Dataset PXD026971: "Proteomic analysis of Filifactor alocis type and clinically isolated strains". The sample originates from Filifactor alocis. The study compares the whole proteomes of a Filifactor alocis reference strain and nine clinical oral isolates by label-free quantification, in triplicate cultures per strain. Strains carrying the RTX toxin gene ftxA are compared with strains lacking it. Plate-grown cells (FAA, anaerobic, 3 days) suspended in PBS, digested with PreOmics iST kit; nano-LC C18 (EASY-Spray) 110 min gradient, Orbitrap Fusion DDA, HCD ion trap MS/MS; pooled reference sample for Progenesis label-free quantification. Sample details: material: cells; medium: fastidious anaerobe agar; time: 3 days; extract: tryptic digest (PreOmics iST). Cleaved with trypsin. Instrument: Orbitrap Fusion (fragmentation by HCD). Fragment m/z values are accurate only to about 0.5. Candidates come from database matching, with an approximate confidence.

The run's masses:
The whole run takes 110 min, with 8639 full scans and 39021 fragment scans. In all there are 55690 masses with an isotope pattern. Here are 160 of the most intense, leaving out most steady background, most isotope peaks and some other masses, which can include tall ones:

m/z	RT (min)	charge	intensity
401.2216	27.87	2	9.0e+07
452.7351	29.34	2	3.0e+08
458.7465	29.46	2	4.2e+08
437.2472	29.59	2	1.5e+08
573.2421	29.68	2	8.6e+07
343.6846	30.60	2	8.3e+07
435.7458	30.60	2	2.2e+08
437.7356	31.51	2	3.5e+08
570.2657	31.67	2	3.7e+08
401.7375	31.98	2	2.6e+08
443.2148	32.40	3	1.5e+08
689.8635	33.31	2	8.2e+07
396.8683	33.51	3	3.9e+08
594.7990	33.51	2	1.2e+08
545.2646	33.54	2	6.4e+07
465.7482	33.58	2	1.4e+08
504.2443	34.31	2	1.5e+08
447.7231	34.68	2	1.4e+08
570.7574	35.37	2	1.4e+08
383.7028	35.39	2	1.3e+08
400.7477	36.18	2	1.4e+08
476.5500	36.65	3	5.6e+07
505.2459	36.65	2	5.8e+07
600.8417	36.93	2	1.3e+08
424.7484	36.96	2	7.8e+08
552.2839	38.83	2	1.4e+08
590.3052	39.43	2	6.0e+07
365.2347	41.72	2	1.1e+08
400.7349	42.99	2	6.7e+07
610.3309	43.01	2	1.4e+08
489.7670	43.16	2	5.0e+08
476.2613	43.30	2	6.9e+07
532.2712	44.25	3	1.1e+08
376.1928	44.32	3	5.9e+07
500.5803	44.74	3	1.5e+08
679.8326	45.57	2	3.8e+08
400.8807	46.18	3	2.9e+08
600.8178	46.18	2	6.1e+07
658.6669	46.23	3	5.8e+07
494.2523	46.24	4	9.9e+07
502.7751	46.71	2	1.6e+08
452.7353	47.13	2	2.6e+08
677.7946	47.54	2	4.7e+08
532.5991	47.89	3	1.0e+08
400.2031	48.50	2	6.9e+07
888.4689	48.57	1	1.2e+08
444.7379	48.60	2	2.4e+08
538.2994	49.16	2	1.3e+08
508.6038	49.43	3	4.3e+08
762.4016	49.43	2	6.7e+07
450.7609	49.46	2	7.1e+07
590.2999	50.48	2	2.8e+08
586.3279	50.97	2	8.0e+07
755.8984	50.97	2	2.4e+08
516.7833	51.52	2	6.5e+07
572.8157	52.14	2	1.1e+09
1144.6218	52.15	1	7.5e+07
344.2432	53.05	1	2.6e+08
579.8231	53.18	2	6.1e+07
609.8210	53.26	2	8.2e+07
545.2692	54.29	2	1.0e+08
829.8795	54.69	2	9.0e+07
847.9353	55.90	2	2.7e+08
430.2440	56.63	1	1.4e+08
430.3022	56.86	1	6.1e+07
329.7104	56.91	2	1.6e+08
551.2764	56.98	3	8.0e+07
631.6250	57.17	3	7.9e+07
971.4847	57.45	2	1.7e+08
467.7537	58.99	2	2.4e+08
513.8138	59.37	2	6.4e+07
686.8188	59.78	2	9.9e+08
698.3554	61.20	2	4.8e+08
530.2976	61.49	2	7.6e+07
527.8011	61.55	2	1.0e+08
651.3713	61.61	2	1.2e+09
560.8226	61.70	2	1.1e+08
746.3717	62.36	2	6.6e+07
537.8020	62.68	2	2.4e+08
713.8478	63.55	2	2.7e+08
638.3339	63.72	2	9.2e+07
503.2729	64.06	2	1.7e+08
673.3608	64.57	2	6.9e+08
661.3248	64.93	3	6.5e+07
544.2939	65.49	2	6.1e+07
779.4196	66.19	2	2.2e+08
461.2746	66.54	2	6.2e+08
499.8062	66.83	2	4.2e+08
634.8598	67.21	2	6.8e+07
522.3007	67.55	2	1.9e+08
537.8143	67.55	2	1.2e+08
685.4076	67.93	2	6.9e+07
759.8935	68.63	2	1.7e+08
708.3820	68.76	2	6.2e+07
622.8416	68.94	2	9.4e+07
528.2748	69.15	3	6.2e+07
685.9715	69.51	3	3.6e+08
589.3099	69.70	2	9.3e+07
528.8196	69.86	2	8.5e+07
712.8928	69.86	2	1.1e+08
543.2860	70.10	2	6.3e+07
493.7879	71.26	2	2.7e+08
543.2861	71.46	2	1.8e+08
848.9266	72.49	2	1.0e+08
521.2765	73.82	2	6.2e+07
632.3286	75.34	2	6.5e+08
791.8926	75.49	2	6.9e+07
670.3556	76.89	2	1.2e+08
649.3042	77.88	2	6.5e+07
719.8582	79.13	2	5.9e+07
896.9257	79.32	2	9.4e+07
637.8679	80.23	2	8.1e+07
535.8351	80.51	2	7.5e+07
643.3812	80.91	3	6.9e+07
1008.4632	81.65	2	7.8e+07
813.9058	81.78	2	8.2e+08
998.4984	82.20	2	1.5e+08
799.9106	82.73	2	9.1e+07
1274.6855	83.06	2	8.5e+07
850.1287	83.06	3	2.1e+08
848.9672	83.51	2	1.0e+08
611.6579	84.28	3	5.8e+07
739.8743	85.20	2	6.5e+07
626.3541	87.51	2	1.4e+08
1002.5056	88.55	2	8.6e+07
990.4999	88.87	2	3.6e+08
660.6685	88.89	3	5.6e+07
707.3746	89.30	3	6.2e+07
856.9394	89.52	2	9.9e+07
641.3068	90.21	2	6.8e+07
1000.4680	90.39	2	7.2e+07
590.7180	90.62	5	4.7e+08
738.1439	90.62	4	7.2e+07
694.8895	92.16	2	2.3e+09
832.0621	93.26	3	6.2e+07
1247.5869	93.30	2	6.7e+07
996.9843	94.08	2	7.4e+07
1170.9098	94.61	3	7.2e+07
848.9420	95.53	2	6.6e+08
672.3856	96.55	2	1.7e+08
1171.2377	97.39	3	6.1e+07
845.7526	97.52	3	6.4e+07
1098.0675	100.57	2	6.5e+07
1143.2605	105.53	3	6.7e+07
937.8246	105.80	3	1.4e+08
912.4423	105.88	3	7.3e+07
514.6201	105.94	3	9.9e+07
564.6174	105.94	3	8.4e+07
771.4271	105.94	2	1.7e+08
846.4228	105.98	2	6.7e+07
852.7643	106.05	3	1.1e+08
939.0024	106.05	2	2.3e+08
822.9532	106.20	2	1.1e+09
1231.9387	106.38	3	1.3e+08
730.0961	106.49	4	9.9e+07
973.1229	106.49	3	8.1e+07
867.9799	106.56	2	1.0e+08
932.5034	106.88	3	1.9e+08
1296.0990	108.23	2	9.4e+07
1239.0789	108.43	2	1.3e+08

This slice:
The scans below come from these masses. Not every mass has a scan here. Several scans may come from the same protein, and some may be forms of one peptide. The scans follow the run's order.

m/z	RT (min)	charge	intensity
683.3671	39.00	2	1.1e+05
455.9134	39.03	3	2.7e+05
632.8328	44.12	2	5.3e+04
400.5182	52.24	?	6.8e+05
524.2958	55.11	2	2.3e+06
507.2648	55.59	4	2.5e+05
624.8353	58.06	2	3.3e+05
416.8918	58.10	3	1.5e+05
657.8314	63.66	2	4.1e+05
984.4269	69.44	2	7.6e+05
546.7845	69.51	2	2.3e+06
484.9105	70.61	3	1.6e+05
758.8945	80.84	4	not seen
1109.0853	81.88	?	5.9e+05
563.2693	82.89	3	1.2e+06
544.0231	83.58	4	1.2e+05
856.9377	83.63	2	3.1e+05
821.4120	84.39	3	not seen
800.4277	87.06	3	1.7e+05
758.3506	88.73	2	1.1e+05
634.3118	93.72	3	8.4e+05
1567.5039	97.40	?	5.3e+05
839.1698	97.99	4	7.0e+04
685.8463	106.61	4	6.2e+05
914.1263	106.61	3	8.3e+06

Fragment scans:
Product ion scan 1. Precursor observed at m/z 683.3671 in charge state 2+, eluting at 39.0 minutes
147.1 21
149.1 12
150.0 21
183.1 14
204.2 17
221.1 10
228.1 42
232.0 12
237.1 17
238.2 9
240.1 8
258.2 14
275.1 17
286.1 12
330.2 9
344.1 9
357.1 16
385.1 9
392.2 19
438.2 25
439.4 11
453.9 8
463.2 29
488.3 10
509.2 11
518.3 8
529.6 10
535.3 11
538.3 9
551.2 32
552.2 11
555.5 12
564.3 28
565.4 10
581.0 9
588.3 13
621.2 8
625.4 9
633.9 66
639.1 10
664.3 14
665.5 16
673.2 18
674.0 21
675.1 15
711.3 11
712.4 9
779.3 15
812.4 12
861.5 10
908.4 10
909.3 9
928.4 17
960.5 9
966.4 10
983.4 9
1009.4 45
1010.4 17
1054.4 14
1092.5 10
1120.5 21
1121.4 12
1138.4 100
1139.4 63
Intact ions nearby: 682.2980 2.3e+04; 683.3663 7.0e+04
Ions assigned: 147.1 [y1], 228.1 [b2], 275.1 [y2], 357.1 [b3], 438.2 [y3], 551.2 [y4], 552.2 [y4 13C], 633.9 [y10^2+], 664.3 [y5], 779.3 [y6], 908.4 [y7], 928.4 [b8], 1009.4 [y8], 1010.4 [y8 13C], 1138.4 [y9], 1139.4 [y9 13C]
Leading candidate: VKETEDILYQK, very strong
Protein: Serine--tRNA ligase (serS, D6GTM0)

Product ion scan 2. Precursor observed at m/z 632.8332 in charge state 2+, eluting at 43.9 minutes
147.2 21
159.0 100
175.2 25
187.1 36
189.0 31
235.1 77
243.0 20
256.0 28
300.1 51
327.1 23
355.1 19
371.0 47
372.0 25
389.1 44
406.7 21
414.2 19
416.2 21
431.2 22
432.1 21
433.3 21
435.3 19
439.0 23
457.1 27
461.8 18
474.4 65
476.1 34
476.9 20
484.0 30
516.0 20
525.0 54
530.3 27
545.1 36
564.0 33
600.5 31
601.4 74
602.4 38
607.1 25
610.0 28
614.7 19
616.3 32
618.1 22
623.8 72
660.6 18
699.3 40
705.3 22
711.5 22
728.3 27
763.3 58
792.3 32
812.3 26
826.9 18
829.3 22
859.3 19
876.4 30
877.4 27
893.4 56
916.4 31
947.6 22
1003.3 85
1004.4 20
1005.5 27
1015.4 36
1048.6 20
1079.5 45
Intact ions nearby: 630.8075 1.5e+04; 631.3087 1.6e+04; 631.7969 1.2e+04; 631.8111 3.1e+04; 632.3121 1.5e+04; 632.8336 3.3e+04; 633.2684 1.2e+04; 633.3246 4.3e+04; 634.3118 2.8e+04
Ions assigned: 175.2 [y1], 189.0 [a2], 371.0 [b4-18], 389.1 [b4], 416.2 [y3], 474.4 [y8^2+], 525.0 [y9^2+], 545.1 [y4], 616.3 [y5], 623.8 [precursor-18^2+], 763.3 [y6], 859.3 [y7-17], 876.4 [y7], 947.6 [y8], 1048.6 [y9]
Leading candidate: DTTALM(ox)AELKR, very strong
Protein: Serine--tRNA ligase (serS, D6GTM0)

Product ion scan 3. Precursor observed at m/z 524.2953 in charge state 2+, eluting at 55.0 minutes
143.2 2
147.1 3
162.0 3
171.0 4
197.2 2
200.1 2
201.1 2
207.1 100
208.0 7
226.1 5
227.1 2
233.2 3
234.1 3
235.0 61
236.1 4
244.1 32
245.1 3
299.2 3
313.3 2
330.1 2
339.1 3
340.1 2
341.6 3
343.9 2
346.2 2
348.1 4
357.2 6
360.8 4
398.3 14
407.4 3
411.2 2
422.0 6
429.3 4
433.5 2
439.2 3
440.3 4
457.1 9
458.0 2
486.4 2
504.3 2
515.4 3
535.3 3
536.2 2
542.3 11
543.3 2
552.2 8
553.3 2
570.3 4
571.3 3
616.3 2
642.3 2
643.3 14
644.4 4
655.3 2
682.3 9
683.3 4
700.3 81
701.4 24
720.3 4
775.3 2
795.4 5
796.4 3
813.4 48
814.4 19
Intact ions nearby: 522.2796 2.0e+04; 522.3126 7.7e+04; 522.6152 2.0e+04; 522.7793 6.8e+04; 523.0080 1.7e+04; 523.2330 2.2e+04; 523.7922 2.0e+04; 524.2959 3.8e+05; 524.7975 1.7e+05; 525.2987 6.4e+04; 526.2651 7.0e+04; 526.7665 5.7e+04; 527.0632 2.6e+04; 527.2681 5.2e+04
Ions assigned: 147.1 [y1], 207.1 [a2], 226.1 [y2-18], 235.0 [b2], 244.1 [y2], 330.1 [b3-18], 339.1 [y3-18], 348.1 [b3], 357.2 [y3], 398.3 [y8-18^2+], 542.3 [y5], 543.3 [y5 13C], 643.3 [y6], 644.4 [y6 13C], 682.3 [y7-18], 700.3 [y7], 701.4 [y7 13C], 795.4 [y8-18], 813.4 [y8], 814.4 [y8 13C]
Leading candidate: SFIGTGQLPK, very strong
Protein: Serine--tRNA ligase (serS, D6GTM0)

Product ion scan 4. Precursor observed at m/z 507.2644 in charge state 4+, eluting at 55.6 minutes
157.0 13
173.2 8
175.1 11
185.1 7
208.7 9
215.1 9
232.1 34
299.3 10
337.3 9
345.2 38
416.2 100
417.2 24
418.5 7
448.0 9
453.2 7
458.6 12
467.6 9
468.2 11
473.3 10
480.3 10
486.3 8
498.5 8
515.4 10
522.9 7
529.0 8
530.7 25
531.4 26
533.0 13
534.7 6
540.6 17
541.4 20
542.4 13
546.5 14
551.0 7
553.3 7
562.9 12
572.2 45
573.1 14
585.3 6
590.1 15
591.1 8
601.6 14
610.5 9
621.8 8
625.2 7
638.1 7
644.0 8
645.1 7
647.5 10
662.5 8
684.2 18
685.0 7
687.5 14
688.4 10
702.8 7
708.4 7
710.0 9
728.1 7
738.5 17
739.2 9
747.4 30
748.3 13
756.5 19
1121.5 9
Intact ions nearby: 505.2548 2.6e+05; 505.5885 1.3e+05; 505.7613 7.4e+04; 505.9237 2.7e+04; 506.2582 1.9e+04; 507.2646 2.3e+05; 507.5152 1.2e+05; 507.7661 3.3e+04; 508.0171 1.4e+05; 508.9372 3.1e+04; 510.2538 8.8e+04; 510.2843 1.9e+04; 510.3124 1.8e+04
Ions assigned: 173.2 [y3^2+], 175.1 [y1], 208.7 [y4^2+], 215.1 [y2-17], 232.1 [y2], 345.2 [y3], 416.2 [y4], 417.2 [y4 13C], 453.2 [b4-17], 515.4 [y5], 522.9 [y11^2+], 572.2 [y6], 573.1 [y6 13C], 684.2 [b12^2+], 747.4 [b14-18^2+], 756.5 [b14^2+]
Leading candidate: EDKPEFVHTLNGSGVAIGR, very strong
Protein: Serine--tRNA ligase (serS, D6GTM0)

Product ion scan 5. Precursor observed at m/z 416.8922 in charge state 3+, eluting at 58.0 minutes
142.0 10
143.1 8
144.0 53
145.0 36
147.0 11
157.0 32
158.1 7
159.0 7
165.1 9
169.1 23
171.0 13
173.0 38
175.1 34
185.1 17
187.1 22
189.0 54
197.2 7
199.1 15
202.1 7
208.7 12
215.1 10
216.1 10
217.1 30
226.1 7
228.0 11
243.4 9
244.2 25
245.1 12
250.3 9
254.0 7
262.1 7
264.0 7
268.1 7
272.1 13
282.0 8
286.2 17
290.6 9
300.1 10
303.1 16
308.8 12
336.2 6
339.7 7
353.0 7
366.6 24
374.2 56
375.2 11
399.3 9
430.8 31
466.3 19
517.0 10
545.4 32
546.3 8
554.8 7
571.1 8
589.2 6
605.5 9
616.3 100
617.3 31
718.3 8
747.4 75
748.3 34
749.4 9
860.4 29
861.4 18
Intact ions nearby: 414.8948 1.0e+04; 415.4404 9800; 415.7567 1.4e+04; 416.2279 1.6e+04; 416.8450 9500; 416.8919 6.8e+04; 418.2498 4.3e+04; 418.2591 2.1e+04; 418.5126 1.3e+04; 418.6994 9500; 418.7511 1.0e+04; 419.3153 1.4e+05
Compared with scan 2, this peptide measures about 16.00 Da lighter. The peaks in common include that scan's y1, y4 and y5. Moved by the same mass, divided by the ion's charge: that scan's y6 to 747.4, y7 to 860.4, y8^2+ to 466.3, y9^2+ to 517.0.
Ions assigned: 157.0 [y1-18], 175.1 [y1], 189.0 [a2], 199.1 [b2-18], 208.7 [y3^2+], 217.1 [b2], 286.2 [y2-17], 303.1 [y2], 308.8 [y5^2+], 374.2 [y6^2+], 399.3 [y3-17], 430.8 [y7^2+], 466.3 [y8^2+], 517.0 [y9^2+], 545.4 [y4], 546.3 [y4 13C], 616.3 [y5], 617.3 [y5 13C], 747.4 [y6], 748.3 [y6 13C], 860.4 [y7], 861.4 [y7 13C]
Leading candidate: DTTALMAELKR, very strong
Protein: Serine--tRNA ligase (serS, D6GTM0)

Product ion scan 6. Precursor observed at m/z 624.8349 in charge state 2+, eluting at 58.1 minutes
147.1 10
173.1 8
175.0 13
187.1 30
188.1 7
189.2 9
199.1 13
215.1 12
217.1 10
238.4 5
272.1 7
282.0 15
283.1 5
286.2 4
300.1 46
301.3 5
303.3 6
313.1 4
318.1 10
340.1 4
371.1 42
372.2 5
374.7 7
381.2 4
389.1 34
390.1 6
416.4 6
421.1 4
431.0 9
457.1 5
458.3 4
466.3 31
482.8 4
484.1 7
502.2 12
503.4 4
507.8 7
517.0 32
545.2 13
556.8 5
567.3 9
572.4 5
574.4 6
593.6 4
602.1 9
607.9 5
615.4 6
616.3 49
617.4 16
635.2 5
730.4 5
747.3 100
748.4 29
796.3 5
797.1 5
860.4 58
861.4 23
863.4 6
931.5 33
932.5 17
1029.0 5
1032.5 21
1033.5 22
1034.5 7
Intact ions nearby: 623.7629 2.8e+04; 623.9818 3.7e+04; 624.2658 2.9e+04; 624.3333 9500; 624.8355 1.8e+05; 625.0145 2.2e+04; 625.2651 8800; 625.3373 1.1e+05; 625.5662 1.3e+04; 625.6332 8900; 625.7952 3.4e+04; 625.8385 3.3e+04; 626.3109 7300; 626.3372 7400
The same neutral mass as scan 5, at another charge and at about the same time. The peaks in common include that scan's y2, y4, y5, y6, y7, y7^2+, y8^2+ and y9^2+.
Ions assigned: 175.0 [y1], 199.1 [b2-18], 217.1 [b2], 286.2 [y2-17], 300.1 [b3-18], 303.3 [y2], 318.1 [b3], 371.1 [b4-18], 372.2 [b4-18 13C], 389.1 [b4], 390.1 [b4 13C], 431.0 [y7^2+], 466.3 [y8^2+], 484.1 [b5-18], 502.2 [b5], 517.0 [y9^2+], 545.2 [y4], 567.3 [y10^2+], 615.4 [b6-18], 616.3 [y5], 617.4 [y5 13C], 730.4 [y6-17], 747.3 [y6], 748.4 [y6 13C], 860.4 [y7], 861.4 [y7 13C], 931.5 [y8], 932.5 [y8 13C], 1032.5 [y9]
Leading candidate: DTTALMAELKR, very strong
Protein: Serine--tRNA ligase (serS, D6GTM0)

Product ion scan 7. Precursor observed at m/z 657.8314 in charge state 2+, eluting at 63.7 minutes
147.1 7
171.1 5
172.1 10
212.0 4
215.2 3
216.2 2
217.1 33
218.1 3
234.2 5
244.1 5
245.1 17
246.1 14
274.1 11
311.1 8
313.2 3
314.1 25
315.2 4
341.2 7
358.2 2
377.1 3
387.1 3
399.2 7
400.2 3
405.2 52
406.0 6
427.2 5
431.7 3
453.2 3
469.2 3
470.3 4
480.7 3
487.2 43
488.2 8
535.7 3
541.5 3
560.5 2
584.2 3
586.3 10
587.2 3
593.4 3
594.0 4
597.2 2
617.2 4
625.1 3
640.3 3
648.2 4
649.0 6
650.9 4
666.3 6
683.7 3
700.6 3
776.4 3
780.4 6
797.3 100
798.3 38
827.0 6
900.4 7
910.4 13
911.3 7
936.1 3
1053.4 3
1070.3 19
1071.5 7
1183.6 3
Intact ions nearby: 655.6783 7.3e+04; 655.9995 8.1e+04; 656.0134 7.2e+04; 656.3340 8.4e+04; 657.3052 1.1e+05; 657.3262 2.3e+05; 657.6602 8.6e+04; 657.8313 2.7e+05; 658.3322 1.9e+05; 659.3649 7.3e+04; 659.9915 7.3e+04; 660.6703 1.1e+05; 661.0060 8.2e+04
Ions assigned: 147.1 [y1], 217.1 [a2], 245.1 [b2], 377.1 [a3], 387.1 [b3-18], 399.2 [y7^2+], 405.2 [b3], 406.0 [b3 13C], 469.2 [y4-18], 487.2 [y4], 488.2 [y4 13C], 535.7 [y9^2+], 586.3 [y5], 587.2 [y5 13C], 597.2 [b5-18], 780.4 [y7-17], 797.3 [y7], 798.3 [y7 13C], 910.4 [y8], 911.3 [y8 13C], 1053.4 [y9-17], 1070.3 [y9], 1071.5 [y9 13C], 1183.6 [y10]
Leading candidate: MLC(cam)IPNVPNEK, very strong
Protein: Serine--tRNA ligase (serS, D6GTM0)

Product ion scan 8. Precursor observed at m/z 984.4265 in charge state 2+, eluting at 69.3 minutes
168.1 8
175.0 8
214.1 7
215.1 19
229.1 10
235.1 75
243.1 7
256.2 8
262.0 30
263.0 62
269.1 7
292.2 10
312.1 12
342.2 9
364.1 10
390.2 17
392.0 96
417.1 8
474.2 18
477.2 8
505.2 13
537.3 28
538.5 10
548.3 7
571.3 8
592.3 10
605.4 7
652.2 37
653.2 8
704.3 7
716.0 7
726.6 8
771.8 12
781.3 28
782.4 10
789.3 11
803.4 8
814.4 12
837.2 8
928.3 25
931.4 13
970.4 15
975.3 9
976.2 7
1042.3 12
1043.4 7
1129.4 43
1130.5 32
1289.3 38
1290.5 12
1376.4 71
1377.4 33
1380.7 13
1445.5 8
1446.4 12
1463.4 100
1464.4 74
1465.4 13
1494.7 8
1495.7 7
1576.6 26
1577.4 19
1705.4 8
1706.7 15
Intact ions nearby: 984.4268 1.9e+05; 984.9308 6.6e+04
Ions assigned: 175.0 [y1], 235.1 [a2], 262.0 [y2], 263.0 [b2], 364.1 [a3], 390.2 [y3], 392.0 [b3], 477.2 [a4], 505.2 [b4], 537.3 [y4], 538.5 [y4 13C], 592.3 [b5], 652.2 [y5], 653.2 [y5 13C], 781.3 [y6], 782.4 [y6 13C], 928.3 [y7], 975.3 [precursor-18^2+], 1042.3 [y8], 1043.4 [y8 13C], 1129.4 [y9], 1130.5 [y9 13C], 1289.3 [y10], 1290.5 [y10 13C], 1376.4 [y11], 1377.4 [y11 13C], 1445.5 [y12-18], 1446.4 [y12-17], 1463.4 [y12], 1464.4 [y12 13C], 1576.6 [y13], 1577.4 [y13 13C], 1705.4 [y14], 1706.7 [b14]
Leading candidate: YVEISSC(cam)SNFEDFQSR, very strong
Protein: Serine--tRNA ligase (serS, D6GTM0)

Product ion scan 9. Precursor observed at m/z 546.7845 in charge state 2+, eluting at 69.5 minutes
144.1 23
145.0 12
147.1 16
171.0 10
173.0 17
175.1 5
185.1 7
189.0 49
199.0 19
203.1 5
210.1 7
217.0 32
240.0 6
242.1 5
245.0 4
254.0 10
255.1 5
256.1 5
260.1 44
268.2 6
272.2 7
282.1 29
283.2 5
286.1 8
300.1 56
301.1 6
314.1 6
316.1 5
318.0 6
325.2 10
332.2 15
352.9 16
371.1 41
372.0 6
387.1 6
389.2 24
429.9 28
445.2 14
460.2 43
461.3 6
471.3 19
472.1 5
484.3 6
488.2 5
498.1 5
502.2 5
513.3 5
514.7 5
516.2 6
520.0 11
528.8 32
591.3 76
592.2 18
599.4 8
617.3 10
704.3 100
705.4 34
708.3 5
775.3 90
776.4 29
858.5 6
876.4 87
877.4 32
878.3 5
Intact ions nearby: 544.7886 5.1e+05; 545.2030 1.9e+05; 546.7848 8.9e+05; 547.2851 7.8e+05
Relative to scan 5, this peptide measures about 156.10 Da lighter. Recurring here: scan 5's b2. Moved by the same mass, divided by the ion's charge: that scan's y2 to 147.1 (y1 here), y5 to 460.2 (y4 here), y6 to 591.3 (y5 here), y7 to 704.3 (y6 here), y7^2+ to 352.9 (y6^2+ here).
Ions assigned: 147.1 [y1], 189.0 [a2], 199.0 [b2-18], 217.0 [b2], 242.1 [y2-18], 260.1 [y2], 300.1 [b3-18], 318.0 [b3], 352.9 [y6^2+], 371.1 [b4-18], 372.0 [b4-18 13C], 389.2 [y3 or b4], 429.9 [y8-18^2+], 460.2 [y4], 461.3 [y4 13C], 484.3 [b5-18], 502.2 [b5], 591.3 [y5], 592.2 [y5 13C], 704.3 [y6], 705.4 [y6 13C], 775.3 [y7], 776.4 [y7 13C], 876.4 [y8], 877.4 [y8 13C]
Leading candidate: DTTALMAELK, very strong
Protein: Serine--tRNA ligase (serS, D6GTM0)

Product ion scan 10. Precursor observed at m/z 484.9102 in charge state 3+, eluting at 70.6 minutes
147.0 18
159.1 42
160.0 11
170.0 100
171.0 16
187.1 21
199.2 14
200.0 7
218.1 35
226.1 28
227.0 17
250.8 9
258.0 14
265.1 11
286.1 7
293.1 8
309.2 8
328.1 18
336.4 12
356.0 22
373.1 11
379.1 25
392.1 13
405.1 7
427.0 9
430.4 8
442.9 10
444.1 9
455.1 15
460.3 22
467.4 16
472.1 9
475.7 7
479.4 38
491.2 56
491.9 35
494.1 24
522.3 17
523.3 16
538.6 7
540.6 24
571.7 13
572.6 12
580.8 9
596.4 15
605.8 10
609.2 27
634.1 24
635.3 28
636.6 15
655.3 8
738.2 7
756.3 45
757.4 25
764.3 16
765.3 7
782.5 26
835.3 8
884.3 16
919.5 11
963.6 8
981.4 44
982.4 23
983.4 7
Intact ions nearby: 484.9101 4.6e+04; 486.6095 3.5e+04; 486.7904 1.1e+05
Ions assigned: 147.0 [y1], 159.1 [immonium W], 218.1 [y2], 226.1 [b2-18], 328.1 [y8^3+], 373.1 [b3], 379.1 [y6^2+], 442.9 [y7^2+], 472.1 [b4], 491.2 [y8^2+], 494.1 [y4], 540.6 [y9^2+], 596.4 [y10-18^2+], 609.2 [y5], 738.2 [y6-18], 756.3 [y6], 757.4 [y6 13C], 884.3 [y7], 981.4 [y8], 982.4 [y8 13C]
Leading candidate: WGEVPKFDFEAK, very strong
Protein: Serine--tRNA ligase (serS, D6GTM0)

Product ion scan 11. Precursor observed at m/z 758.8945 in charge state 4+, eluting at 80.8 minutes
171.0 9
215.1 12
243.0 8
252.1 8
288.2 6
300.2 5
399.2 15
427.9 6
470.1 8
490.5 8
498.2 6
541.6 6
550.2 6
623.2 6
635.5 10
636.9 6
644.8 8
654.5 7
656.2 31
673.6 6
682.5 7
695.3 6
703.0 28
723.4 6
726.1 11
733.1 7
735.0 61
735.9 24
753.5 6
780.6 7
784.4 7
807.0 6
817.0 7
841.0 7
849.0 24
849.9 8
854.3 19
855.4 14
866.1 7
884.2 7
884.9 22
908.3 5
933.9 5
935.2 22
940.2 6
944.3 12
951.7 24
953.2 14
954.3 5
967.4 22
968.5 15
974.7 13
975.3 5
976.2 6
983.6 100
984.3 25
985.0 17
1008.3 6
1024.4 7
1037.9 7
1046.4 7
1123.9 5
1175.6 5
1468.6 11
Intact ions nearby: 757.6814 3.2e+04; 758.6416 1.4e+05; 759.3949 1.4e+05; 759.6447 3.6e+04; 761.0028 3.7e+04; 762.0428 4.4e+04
Ions assigned: 215.1 [a2], 243.0 [b2], 300.2 [b3], 636.9 [y10^2+], 656.2 [y17^3+], 735.0 [y12^2+], 784.4 [y13^2+], 849.0 [y14^2+], 854.3 [b7], 884.9 [y15^2+], 935.2 [y16^2+], 944.3 [y7], 967.4 [b8], 968.5 [b8 13C], 974.7 [y17-18^2+], 983.6 [y17^2+], 1468.6 [y12]
Leading candidate: LEGLDYYLVPTAEVPVTNIHRDEIM(ox)K selected as M+1, very strong
Protein: Serine--tRNA ligase (serS, D6GTM0)

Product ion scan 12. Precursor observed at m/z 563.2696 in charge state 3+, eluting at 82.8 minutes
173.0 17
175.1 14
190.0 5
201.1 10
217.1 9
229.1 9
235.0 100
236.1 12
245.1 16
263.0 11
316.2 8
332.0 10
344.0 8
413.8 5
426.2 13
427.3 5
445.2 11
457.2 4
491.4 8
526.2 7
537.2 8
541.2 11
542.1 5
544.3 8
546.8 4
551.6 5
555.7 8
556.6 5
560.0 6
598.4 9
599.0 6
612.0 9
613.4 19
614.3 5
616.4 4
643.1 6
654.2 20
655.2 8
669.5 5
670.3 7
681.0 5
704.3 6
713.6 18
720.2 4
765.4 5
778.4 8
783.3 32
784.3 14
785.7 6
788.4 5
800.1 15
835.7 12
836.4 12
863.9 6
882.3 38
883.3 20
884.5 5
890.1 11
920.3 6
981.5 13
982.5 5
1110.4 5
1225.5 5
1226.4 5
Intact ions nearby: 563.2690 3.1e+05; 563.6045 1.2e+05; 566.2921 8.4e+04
Ions assigned: 175.1 [y1], 235.0 [a2], 245.1 [b2-18], 263.0 [b2], 332.0 [b3-18], 426.2 [y3], 427.3 [y3 13C], 445.2 [b4-18], 491.4 [y8^2+], 541.2 [y4], 542.1 [y4 13C], 546.8 [y9-18^2+], 555.7 [y9^2+], 613.4 [y10^2+], 654.2 [y5], 655.2 [y5 13C], 704.3 [y12-18^2+], 713.6 [y12^2+], 765.4 [y6-18], 783.3 [y6], 784.3 [y6 13C], 788.4 [b7-18], 882.3 [y7], 883.3 [y7 13C], 981.5 [y8], 982.5 [y8 13C], 1110.4 [y9], 1225.5 [y10], 1226.4 [y10 13C]
Leading candidate: DFSLDEVVELDNHR, very strong
Protein: Serine--tRNA ligase (serS, D6GTM0)

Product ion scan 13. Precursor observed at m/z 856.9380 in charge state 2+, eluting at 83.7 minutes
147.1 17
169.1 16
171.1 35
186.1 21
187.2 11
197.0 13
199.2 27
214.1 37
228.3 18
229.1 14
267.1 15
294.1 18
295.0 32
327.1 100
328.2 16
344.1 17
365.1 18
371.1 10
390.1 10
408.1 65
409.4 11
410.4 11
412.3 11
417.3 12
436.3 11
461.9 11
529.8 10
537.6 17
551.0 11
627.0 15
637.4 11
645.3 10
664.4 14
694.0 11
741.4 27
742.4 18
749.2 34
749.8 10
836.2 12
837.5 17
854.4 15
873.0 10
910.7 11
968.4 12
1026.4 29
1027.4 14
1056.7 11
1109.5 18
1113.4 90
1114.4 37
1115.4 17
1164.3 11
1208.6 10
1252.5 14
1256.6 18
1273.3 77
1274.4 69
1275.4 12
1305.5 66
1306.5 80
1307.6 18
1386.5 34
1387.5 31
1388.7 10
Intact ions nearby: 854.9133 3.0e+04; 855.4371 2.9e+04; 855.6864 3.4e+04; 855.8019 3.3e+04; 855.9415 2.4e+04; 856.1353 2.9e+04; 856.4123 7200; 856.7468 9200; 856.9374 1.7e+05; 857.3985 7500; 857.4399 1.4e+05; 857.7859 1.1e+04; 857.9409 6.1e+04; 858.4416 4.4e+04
Ions assigned: 147.1 [y1], 171.1 [a2], 199.2 [b2], 294.1 [y2], 327.1 [b3], 365.1 [y3], 412.3 [a4], 436.3 [y4], 637.4 [y12^2+], 694.0 [y13^2+], 741.4 [y7], 854.4 [y8], 1026.4 [y10], 1027.4 [y10 13C], 1113.4 [y11], 1114.4 [y11 13C], 1273.3 [y12], 1274.4 [y12 13C], 1386.5 [y13], 1387.5 [y13 13C]
Leading candidate: VVQIC(cam)SGDLGFTAAFK, very strong
Protein: Serine--tRNA ligase (serS, D6GTM0)

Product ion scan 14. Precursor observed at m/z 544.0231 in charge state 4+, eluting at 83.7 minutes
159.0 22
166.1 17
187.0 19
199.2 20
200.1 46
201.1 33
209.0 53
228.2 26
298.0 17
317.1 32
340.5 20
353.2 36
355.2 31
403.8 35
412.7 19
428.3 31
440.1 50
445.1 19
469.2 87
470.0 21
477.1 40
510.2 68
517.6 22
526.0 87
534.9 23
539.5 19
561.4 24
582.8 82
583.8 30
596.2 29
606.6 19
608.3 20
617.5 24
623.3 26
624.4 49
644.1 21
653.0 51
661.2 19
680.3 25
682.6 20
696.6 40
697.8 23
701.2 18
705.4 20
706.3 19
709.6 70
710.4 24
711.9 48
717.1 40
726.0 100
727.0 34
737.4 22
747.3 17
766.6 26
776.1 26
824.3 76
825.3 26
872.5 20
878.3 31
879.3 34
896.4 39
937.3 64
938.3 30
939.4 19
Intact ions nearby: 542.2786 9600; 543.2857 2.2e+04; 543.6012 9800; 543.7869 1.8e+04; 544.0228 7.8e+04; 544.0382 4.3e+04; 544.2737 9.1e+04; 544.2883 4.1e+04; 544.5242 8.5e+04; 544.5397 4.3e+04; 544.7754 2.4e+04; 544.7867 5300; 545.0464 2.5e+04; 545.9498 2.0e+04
Ions assigned: 159.0 [immonium W], 209.0 [b2], 340.5 [b6^2+], 412.7 [y7^2+], 510.2 [b4], 526.0 [y9^2+], 539.5 [precursor-18^4+], 582.8 [y10^2+], 623.3 [b5], 680.3 [b6], 696.6 [y12^2+], 747.3 [y13^2+], 776.1 [y14^2+], 824.3 [y7], 825.3 [y7 13C], 896.4 [b8], 937.3 [y8], 938.3 [y8 13C]
Leading candidate: AHWDIGTDLNILDFDRGSK, very strong
Protein: Serine--tRNA ligase (serS, D6GTM0)

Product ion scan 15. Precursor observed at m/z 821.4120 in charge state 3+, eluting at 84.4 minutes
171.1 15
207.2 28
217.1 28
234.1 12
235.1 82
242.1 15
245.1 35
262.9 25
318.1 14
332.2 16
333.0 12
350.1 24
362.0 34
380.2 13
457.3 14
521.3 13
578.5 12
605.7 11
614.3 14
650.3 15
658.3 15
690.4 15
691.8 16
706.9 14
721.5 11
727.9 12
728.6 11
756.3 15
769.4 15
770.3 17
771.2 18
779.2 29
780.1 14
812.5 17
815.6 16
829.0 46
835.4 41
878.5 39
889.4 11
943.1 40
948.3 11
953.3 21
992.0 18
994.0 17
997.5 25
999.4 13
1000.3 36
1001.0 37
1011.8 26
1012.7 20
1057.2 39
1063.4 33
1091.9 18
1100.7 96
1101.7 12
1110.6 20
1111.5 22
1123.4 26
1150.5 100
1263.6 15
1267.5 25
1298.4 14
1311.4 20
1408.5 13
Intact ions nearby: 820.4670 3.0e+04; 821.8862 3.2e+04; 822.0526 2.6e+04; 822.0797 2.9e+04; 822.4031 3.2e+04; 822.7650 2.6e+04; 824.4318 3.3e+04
Compared with scan 12, this peptide measures about 774.43 Da heavier. Shared peaks include scan 12's b2. Moved by the same mass, divided by the ion's charge: scan 12's y8^2+ to 878.5 (y14^2+ here), y9^2+ to 943.1 (y15^2+ here), y10^2+ to 1000.3 (y16^2+ here), y12^2+ to 1100.7 (y18^2+ here).
Ions assigned: 235.1 [a2], 245.1 [b2-18], 262.9 [b2], 332.2 [b3-18], 350.1 [b3], 658.3 [y10^2+], 815.6 [precursor-18^3+], 829.0 [y13^2+], 835.4 [b14^2+], 878.5 [y14^2+], 943.1 [y15^2+], 1000.3 [y16^2+], 1057.2 [y17^2+], 1100.7 [y18^2+]
Leading candidate: DFSLDEVVELDNHRIEYLQK, strong
Protein: Serine--tRNA ligase (serS, D6GTM0)

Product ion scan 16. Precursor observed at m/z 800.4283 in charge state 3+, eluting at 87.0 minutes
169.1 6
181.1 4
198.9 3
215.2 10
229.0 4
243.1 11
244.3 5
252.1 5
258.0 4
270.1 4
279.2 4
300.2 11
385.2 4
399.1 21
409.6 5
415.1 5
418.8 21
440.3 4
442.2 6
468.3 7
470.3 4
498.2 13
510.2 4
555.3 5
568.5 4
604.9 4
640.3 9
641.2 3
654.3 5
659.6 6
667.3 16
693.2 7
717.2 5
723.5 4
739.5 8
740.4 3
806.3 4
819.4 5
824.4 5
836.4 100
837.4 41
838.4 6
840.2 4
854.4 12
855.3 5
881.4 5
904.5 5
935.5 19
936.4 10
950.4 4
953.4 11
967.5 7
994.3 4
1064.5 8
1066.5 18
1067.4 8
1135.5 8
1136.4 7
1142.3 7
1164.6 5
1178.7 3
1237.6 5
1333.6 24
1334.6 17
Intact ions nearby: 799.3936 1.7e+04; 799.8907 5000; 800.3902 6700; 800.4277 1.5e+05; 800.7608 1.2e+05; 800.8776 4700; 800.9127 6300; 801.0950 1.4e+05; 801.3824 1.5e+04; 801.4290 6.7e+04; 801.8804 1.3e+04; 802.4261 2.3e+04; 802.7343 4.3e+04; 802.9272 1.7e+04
Ions assigned: 215.2 [a2], 243.1 [b2], 270.1 [y4^2+], 300.2 [b3], 385.2 [a4], 418.8 [y7^2+], 468.3 [y8^2+], 510.2 [b5-18], 568.5 [y10^2+], 640.3 [y5], 641.2 [y5 13C], 667.3 [y12^2+], 739.5 [y6], 740.4 [y6 13C], 819.4 [y7-17], 836.4 [y7], 837.4 [y7 13C], 854.4 [b7], 855.3 [b7 13C], 935.5 [y8], 967.5 [b8], 1064.5 [y9], 1066.5 [b9], 1067.4 [b9 13C], 1135.5 [y10], 1136.4 [y10 13C], 1333.6 [y12], 1334.6 [y12 13C]
Leading candidate: LEGLDYYLVPTAEVPVTNIHR, very strong
Protein: Serine--tRNA ligase (serS, D6GTM0)

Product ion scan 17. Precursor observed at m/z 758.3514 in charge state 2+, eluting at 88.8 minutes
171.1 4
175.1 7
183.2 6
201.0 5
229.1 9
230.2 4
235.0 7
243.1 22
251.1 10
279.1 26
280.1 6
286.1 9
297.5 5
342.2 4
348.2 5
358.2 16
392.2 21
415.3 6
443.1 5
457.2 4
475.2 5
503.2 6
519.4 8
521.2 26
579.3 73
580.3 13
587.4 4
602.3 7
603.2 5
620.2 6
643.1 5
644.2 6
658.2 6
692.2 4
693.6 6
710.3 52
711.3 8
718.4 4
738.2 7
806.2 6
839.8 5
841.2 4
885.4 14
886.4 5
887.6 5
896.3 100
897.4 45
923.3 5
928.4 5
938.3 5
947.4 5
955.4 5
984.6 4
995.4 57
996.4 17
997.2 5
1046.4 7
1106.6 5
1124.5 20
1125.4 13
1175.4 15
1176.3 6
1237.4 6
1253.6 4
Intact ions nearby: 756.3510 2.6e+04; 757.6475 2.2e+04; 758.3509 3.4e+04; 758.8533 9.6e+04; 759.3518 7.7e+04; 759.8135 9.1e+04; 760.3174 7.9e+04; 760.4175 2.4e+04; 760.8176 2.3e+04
Ions assigned: 175.1 [y1], 251.1 [a2], 279.1 [b2], 392.2 [b3], 503.2 [b4-18], 521.2 [b4], 579.3 [y5], 580.3 [y5 13C], 602.3 [b5-18], 620.2 [b5], 692.2 [y6-18], 710.3 [y6], 711.3 [y6 13C], 806.2 [b6], 896.3 [y7], 897.4 [y7 13C], 995.4 [y8], 996.4 [y8 13C], 1106.6 [y9-18], 1124.5 [y9], 1125.4 [y9 13C]
Leading candidate: YDLEVWMPSYGR, very strong
Protein: Serine--tRNA ligase (serS, D6GTM0)

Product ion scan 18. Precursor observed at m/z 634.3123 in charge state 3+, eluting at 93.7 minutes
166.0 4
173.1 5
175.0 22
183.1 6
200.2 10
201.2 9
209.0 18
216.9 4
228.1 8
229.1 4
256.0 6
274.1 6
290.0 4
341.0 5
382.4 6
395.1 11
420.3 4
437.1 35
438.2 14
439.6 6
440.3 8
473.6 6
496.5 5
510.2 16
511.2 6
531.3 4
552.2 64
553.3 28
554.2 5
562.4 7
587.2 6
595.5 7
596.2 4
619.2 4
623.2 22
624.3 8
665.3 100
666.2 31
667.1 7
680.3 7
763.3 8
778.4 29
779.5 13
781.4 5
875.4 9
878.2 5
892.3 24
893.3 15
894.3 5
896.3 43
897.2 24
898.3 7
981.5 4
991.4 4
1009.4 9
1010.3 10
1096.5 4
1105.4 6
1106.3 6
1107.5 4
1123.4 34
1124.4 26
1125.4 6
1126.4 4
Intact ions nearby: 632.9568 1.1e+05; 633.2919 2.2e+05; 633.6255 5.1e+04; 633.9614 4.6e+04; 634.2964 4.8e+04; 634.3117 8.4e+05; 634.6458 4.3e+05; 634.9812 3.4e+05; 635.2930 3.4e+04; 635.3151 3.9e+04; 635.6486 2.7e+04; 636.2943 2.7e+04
Against scan 14, this peptide measures about 272.15 Da lighter. Recurring here: that scan's b2, b4, b5, b6 and b8. Shifted by that mass: that scan's y7 to 552.2 (y4 here), y8 to 665.3 (y5 here).
Ions assigned: 175.0 [y1], 209.0 [b2], 395.1 [b3], 437.1 [y3], 438.2 [y3 13C], 510.2 [b4], 511.2 [b4 13C], 552.2 [y4], 553.3 [y4 13C], 562.4 [b10^2+], 623.2 [b5], 624.3 [b5 13C], 665.3 [y5], 666.2 [y5 13C], 680.3 [b6], 763.3 [b7-18], 778.4 [y6], 779.5 [y6 13C], 781.4 [b7], 875.4 [y7-17], 892.3 [y7], 893.3 [y7 13C], 896.3 [b8], 897.2 [b8 13C], 991.4 [b9-18], 1009.4 [b9], 1105.4 [b10-18], 1123.4 [b10], 1124.4 [b10 13C]
Leading candidate: AHWDIGTDLNILDFDR, very strong
Protein: Serine--tRNA ligase (serS, D6GTM0)

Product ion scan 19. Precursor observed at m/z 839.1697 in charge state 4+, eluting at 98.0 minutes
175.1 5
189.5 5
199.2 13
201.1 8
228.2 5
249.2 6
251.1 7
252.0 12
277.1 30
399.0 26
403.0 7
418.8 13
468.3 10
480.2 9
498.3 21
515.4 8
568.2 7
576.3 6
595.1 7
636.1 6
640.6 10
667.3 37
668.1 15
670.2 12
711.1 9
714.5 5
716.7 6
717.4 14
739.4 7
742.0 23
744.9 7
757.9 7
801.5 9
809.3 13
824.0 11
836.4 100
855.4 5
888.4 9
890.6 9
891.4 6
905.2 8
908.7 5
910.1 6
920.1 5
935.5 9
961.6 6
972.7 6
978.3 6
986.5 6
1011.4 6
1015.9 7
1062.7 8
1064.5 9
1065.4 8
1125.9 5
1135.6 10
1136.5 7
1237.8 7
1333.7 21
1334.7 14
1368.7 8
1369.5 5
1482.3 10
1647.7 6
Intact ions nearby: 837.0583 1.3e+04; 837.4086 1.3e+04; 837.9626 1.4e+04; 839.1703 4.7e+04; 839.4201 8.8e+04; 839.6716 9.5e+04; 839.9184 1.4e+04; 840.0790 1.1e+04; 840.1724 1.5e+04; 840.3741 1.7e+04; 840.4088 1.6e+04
Compared with scan 16, this peptide measures about 954.39 Da heavier. The peaks in common include that scan's y7^2+, y8, y8^2+, y9, y10, y10^2+, y12 and y12^2+.
Ions assigned: 175.1 [y1], 249.2 [a2], 277.1 [b2], 418.8 [y7^2+], 468.3 [y8^2+], 568.2 [y10^2+], 667.3 [y12^2+], 717.4 [y13^2+], 739.4 [y6], 742.0 [b12^2+], 836.4 [y7], 905.2 [b14^2+], 935.5 [y8], 961.6 [b15^2+], 1011.4 [b16^2+], 1064.5 [y9], 1135.6 [y10], 1333.7 [y12], 1334.7 [y12 13C]
Leading candidate: FEEDMFRLEGLDYYLVPTAEVPVTNIHR, strong
Protein: Serine--tRNA ligase (serS, D6GTM0)

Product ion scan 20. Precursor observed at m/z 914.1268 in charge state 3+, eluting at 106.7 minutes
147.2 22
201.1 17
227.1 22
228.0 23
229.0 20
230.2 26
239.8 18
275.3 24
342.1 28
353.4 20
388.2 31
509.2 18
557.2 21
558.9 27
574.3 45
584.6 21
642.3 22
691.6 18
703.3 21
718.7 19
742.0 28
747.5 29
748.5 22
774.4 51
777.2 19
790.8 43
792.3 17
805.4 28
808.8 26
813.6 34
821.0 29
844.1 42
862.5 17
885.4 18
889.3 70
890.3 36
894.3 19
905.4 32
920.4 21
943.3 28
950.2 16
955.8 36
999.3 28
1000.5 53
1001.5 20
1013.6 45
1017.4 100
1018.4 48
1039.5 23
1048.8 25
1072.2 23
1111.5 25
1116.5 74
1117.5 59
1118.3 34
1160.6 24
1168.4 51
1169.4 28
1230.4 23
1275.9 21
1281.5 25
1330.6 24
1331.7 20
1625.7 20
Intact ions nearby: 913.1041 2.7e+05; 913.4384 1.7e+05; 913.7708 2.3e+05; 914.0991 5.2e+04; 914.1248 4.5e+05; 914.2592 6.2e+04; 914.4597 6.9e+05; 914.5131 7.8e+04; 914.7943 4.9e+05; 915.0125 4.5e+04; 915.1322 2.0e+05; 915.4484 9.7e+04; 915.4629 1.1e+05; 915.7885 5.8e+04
Ions assigned: 147.2 [y1], 388.2 [y3], 509.2 [y9^2+], 557.2 [y5-17], 558.9 [y10^2+], 574.3 [y5], 584.6 [b10^2+], 703.3 [y6], 774.4 [y7], 805.4 [b7], 862.5 [b15^2+], 889.3 [y8], 890.3 [y8 13C], 999.3 [y9-18], 1017.4 [y9], 1018.4 [y9 13C], 1039.5 [b9], 1116.5 [y10], 1117.5 [y10 13C], 1168.4 [b10], 1169.4 [b10 13C], 1281.5 [b11], 1330.6 [y12], 1331.7 [y12 13C]
Leading candidate: FTKPEDSYAELETLVQDAESVLQK, very strong
Protein: Serine--tRNA ligase (serS, D6GTM0)

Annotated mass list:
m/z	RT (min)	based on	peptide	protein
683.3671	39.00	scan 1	VKETEDILYQK	serS
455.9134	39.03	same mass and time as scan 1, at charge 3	VKETEDILYQK	serS
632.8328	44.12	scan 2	DTTALM(ox)AELKR	serS
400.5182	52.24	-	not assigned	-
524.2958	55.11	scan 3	SFIGTGQLPK	serS
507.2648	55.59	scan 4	EDKPEFVHTLNGSGVAIGR	serS
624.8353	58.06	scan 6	DTTALMAELKR	serS
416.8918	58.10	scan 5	DTTALMAELKR	serS
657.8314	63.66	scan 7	MLC(cam)IPNVPNEK	serS
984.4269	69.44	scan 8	YVEISSC(cam)SNFEDFQSR	serS
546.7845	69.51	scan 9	DTTALMAELK	serS
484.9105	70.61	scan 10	WGEVPKFDFEAK	serS
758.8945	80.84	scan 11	LEGLDYYLVPTAEVPVTNIHRDEIM(ox)K selected as M+1	serS
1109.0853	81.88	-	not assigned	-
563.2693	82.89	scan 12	DFSLDEVVELDNHR	serS
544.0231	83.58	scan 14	AHWDIGTDLNILDFDRGSK	serS
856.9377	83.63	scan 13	VVQIC(cam)SGDLGFTAAFK	serS
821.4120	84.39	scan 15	DFSLDEVVELDNHRIEYLQK	serS
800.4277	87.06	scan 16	LEGLDYYLVPTAEVPVTNIHR	serS
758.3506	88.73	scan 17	YDLEVWMPSYGR	serS
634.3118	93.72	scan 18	AHWDIGTDLNILDFDR	serS
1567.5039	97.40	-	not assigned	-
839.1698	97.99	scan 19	FEEDMFRLEGLDYYLVPTAEVPVTNIHR	serS
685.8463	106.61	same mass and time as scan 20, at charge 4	FTKPEDSYAELETLVQDAESVLQK	serS
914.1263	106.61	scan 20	FTKPEDSYAELETLVQDAESVLQK	serS

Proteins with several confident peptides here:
- Scans 1, 2, 3, 4, 5, 6, 7, 8, 9, 10, 11, 12, 13, 14, 15, 16, 17, 18, 19 and 20: 18 peptides of Serine--tRNA ligase (serS, D6GTM0). These scans cover residues 25-44, 68-78, 90-111, 127-157, 204-246, 289-312, 319-362 and 373-391 of its 423 residues.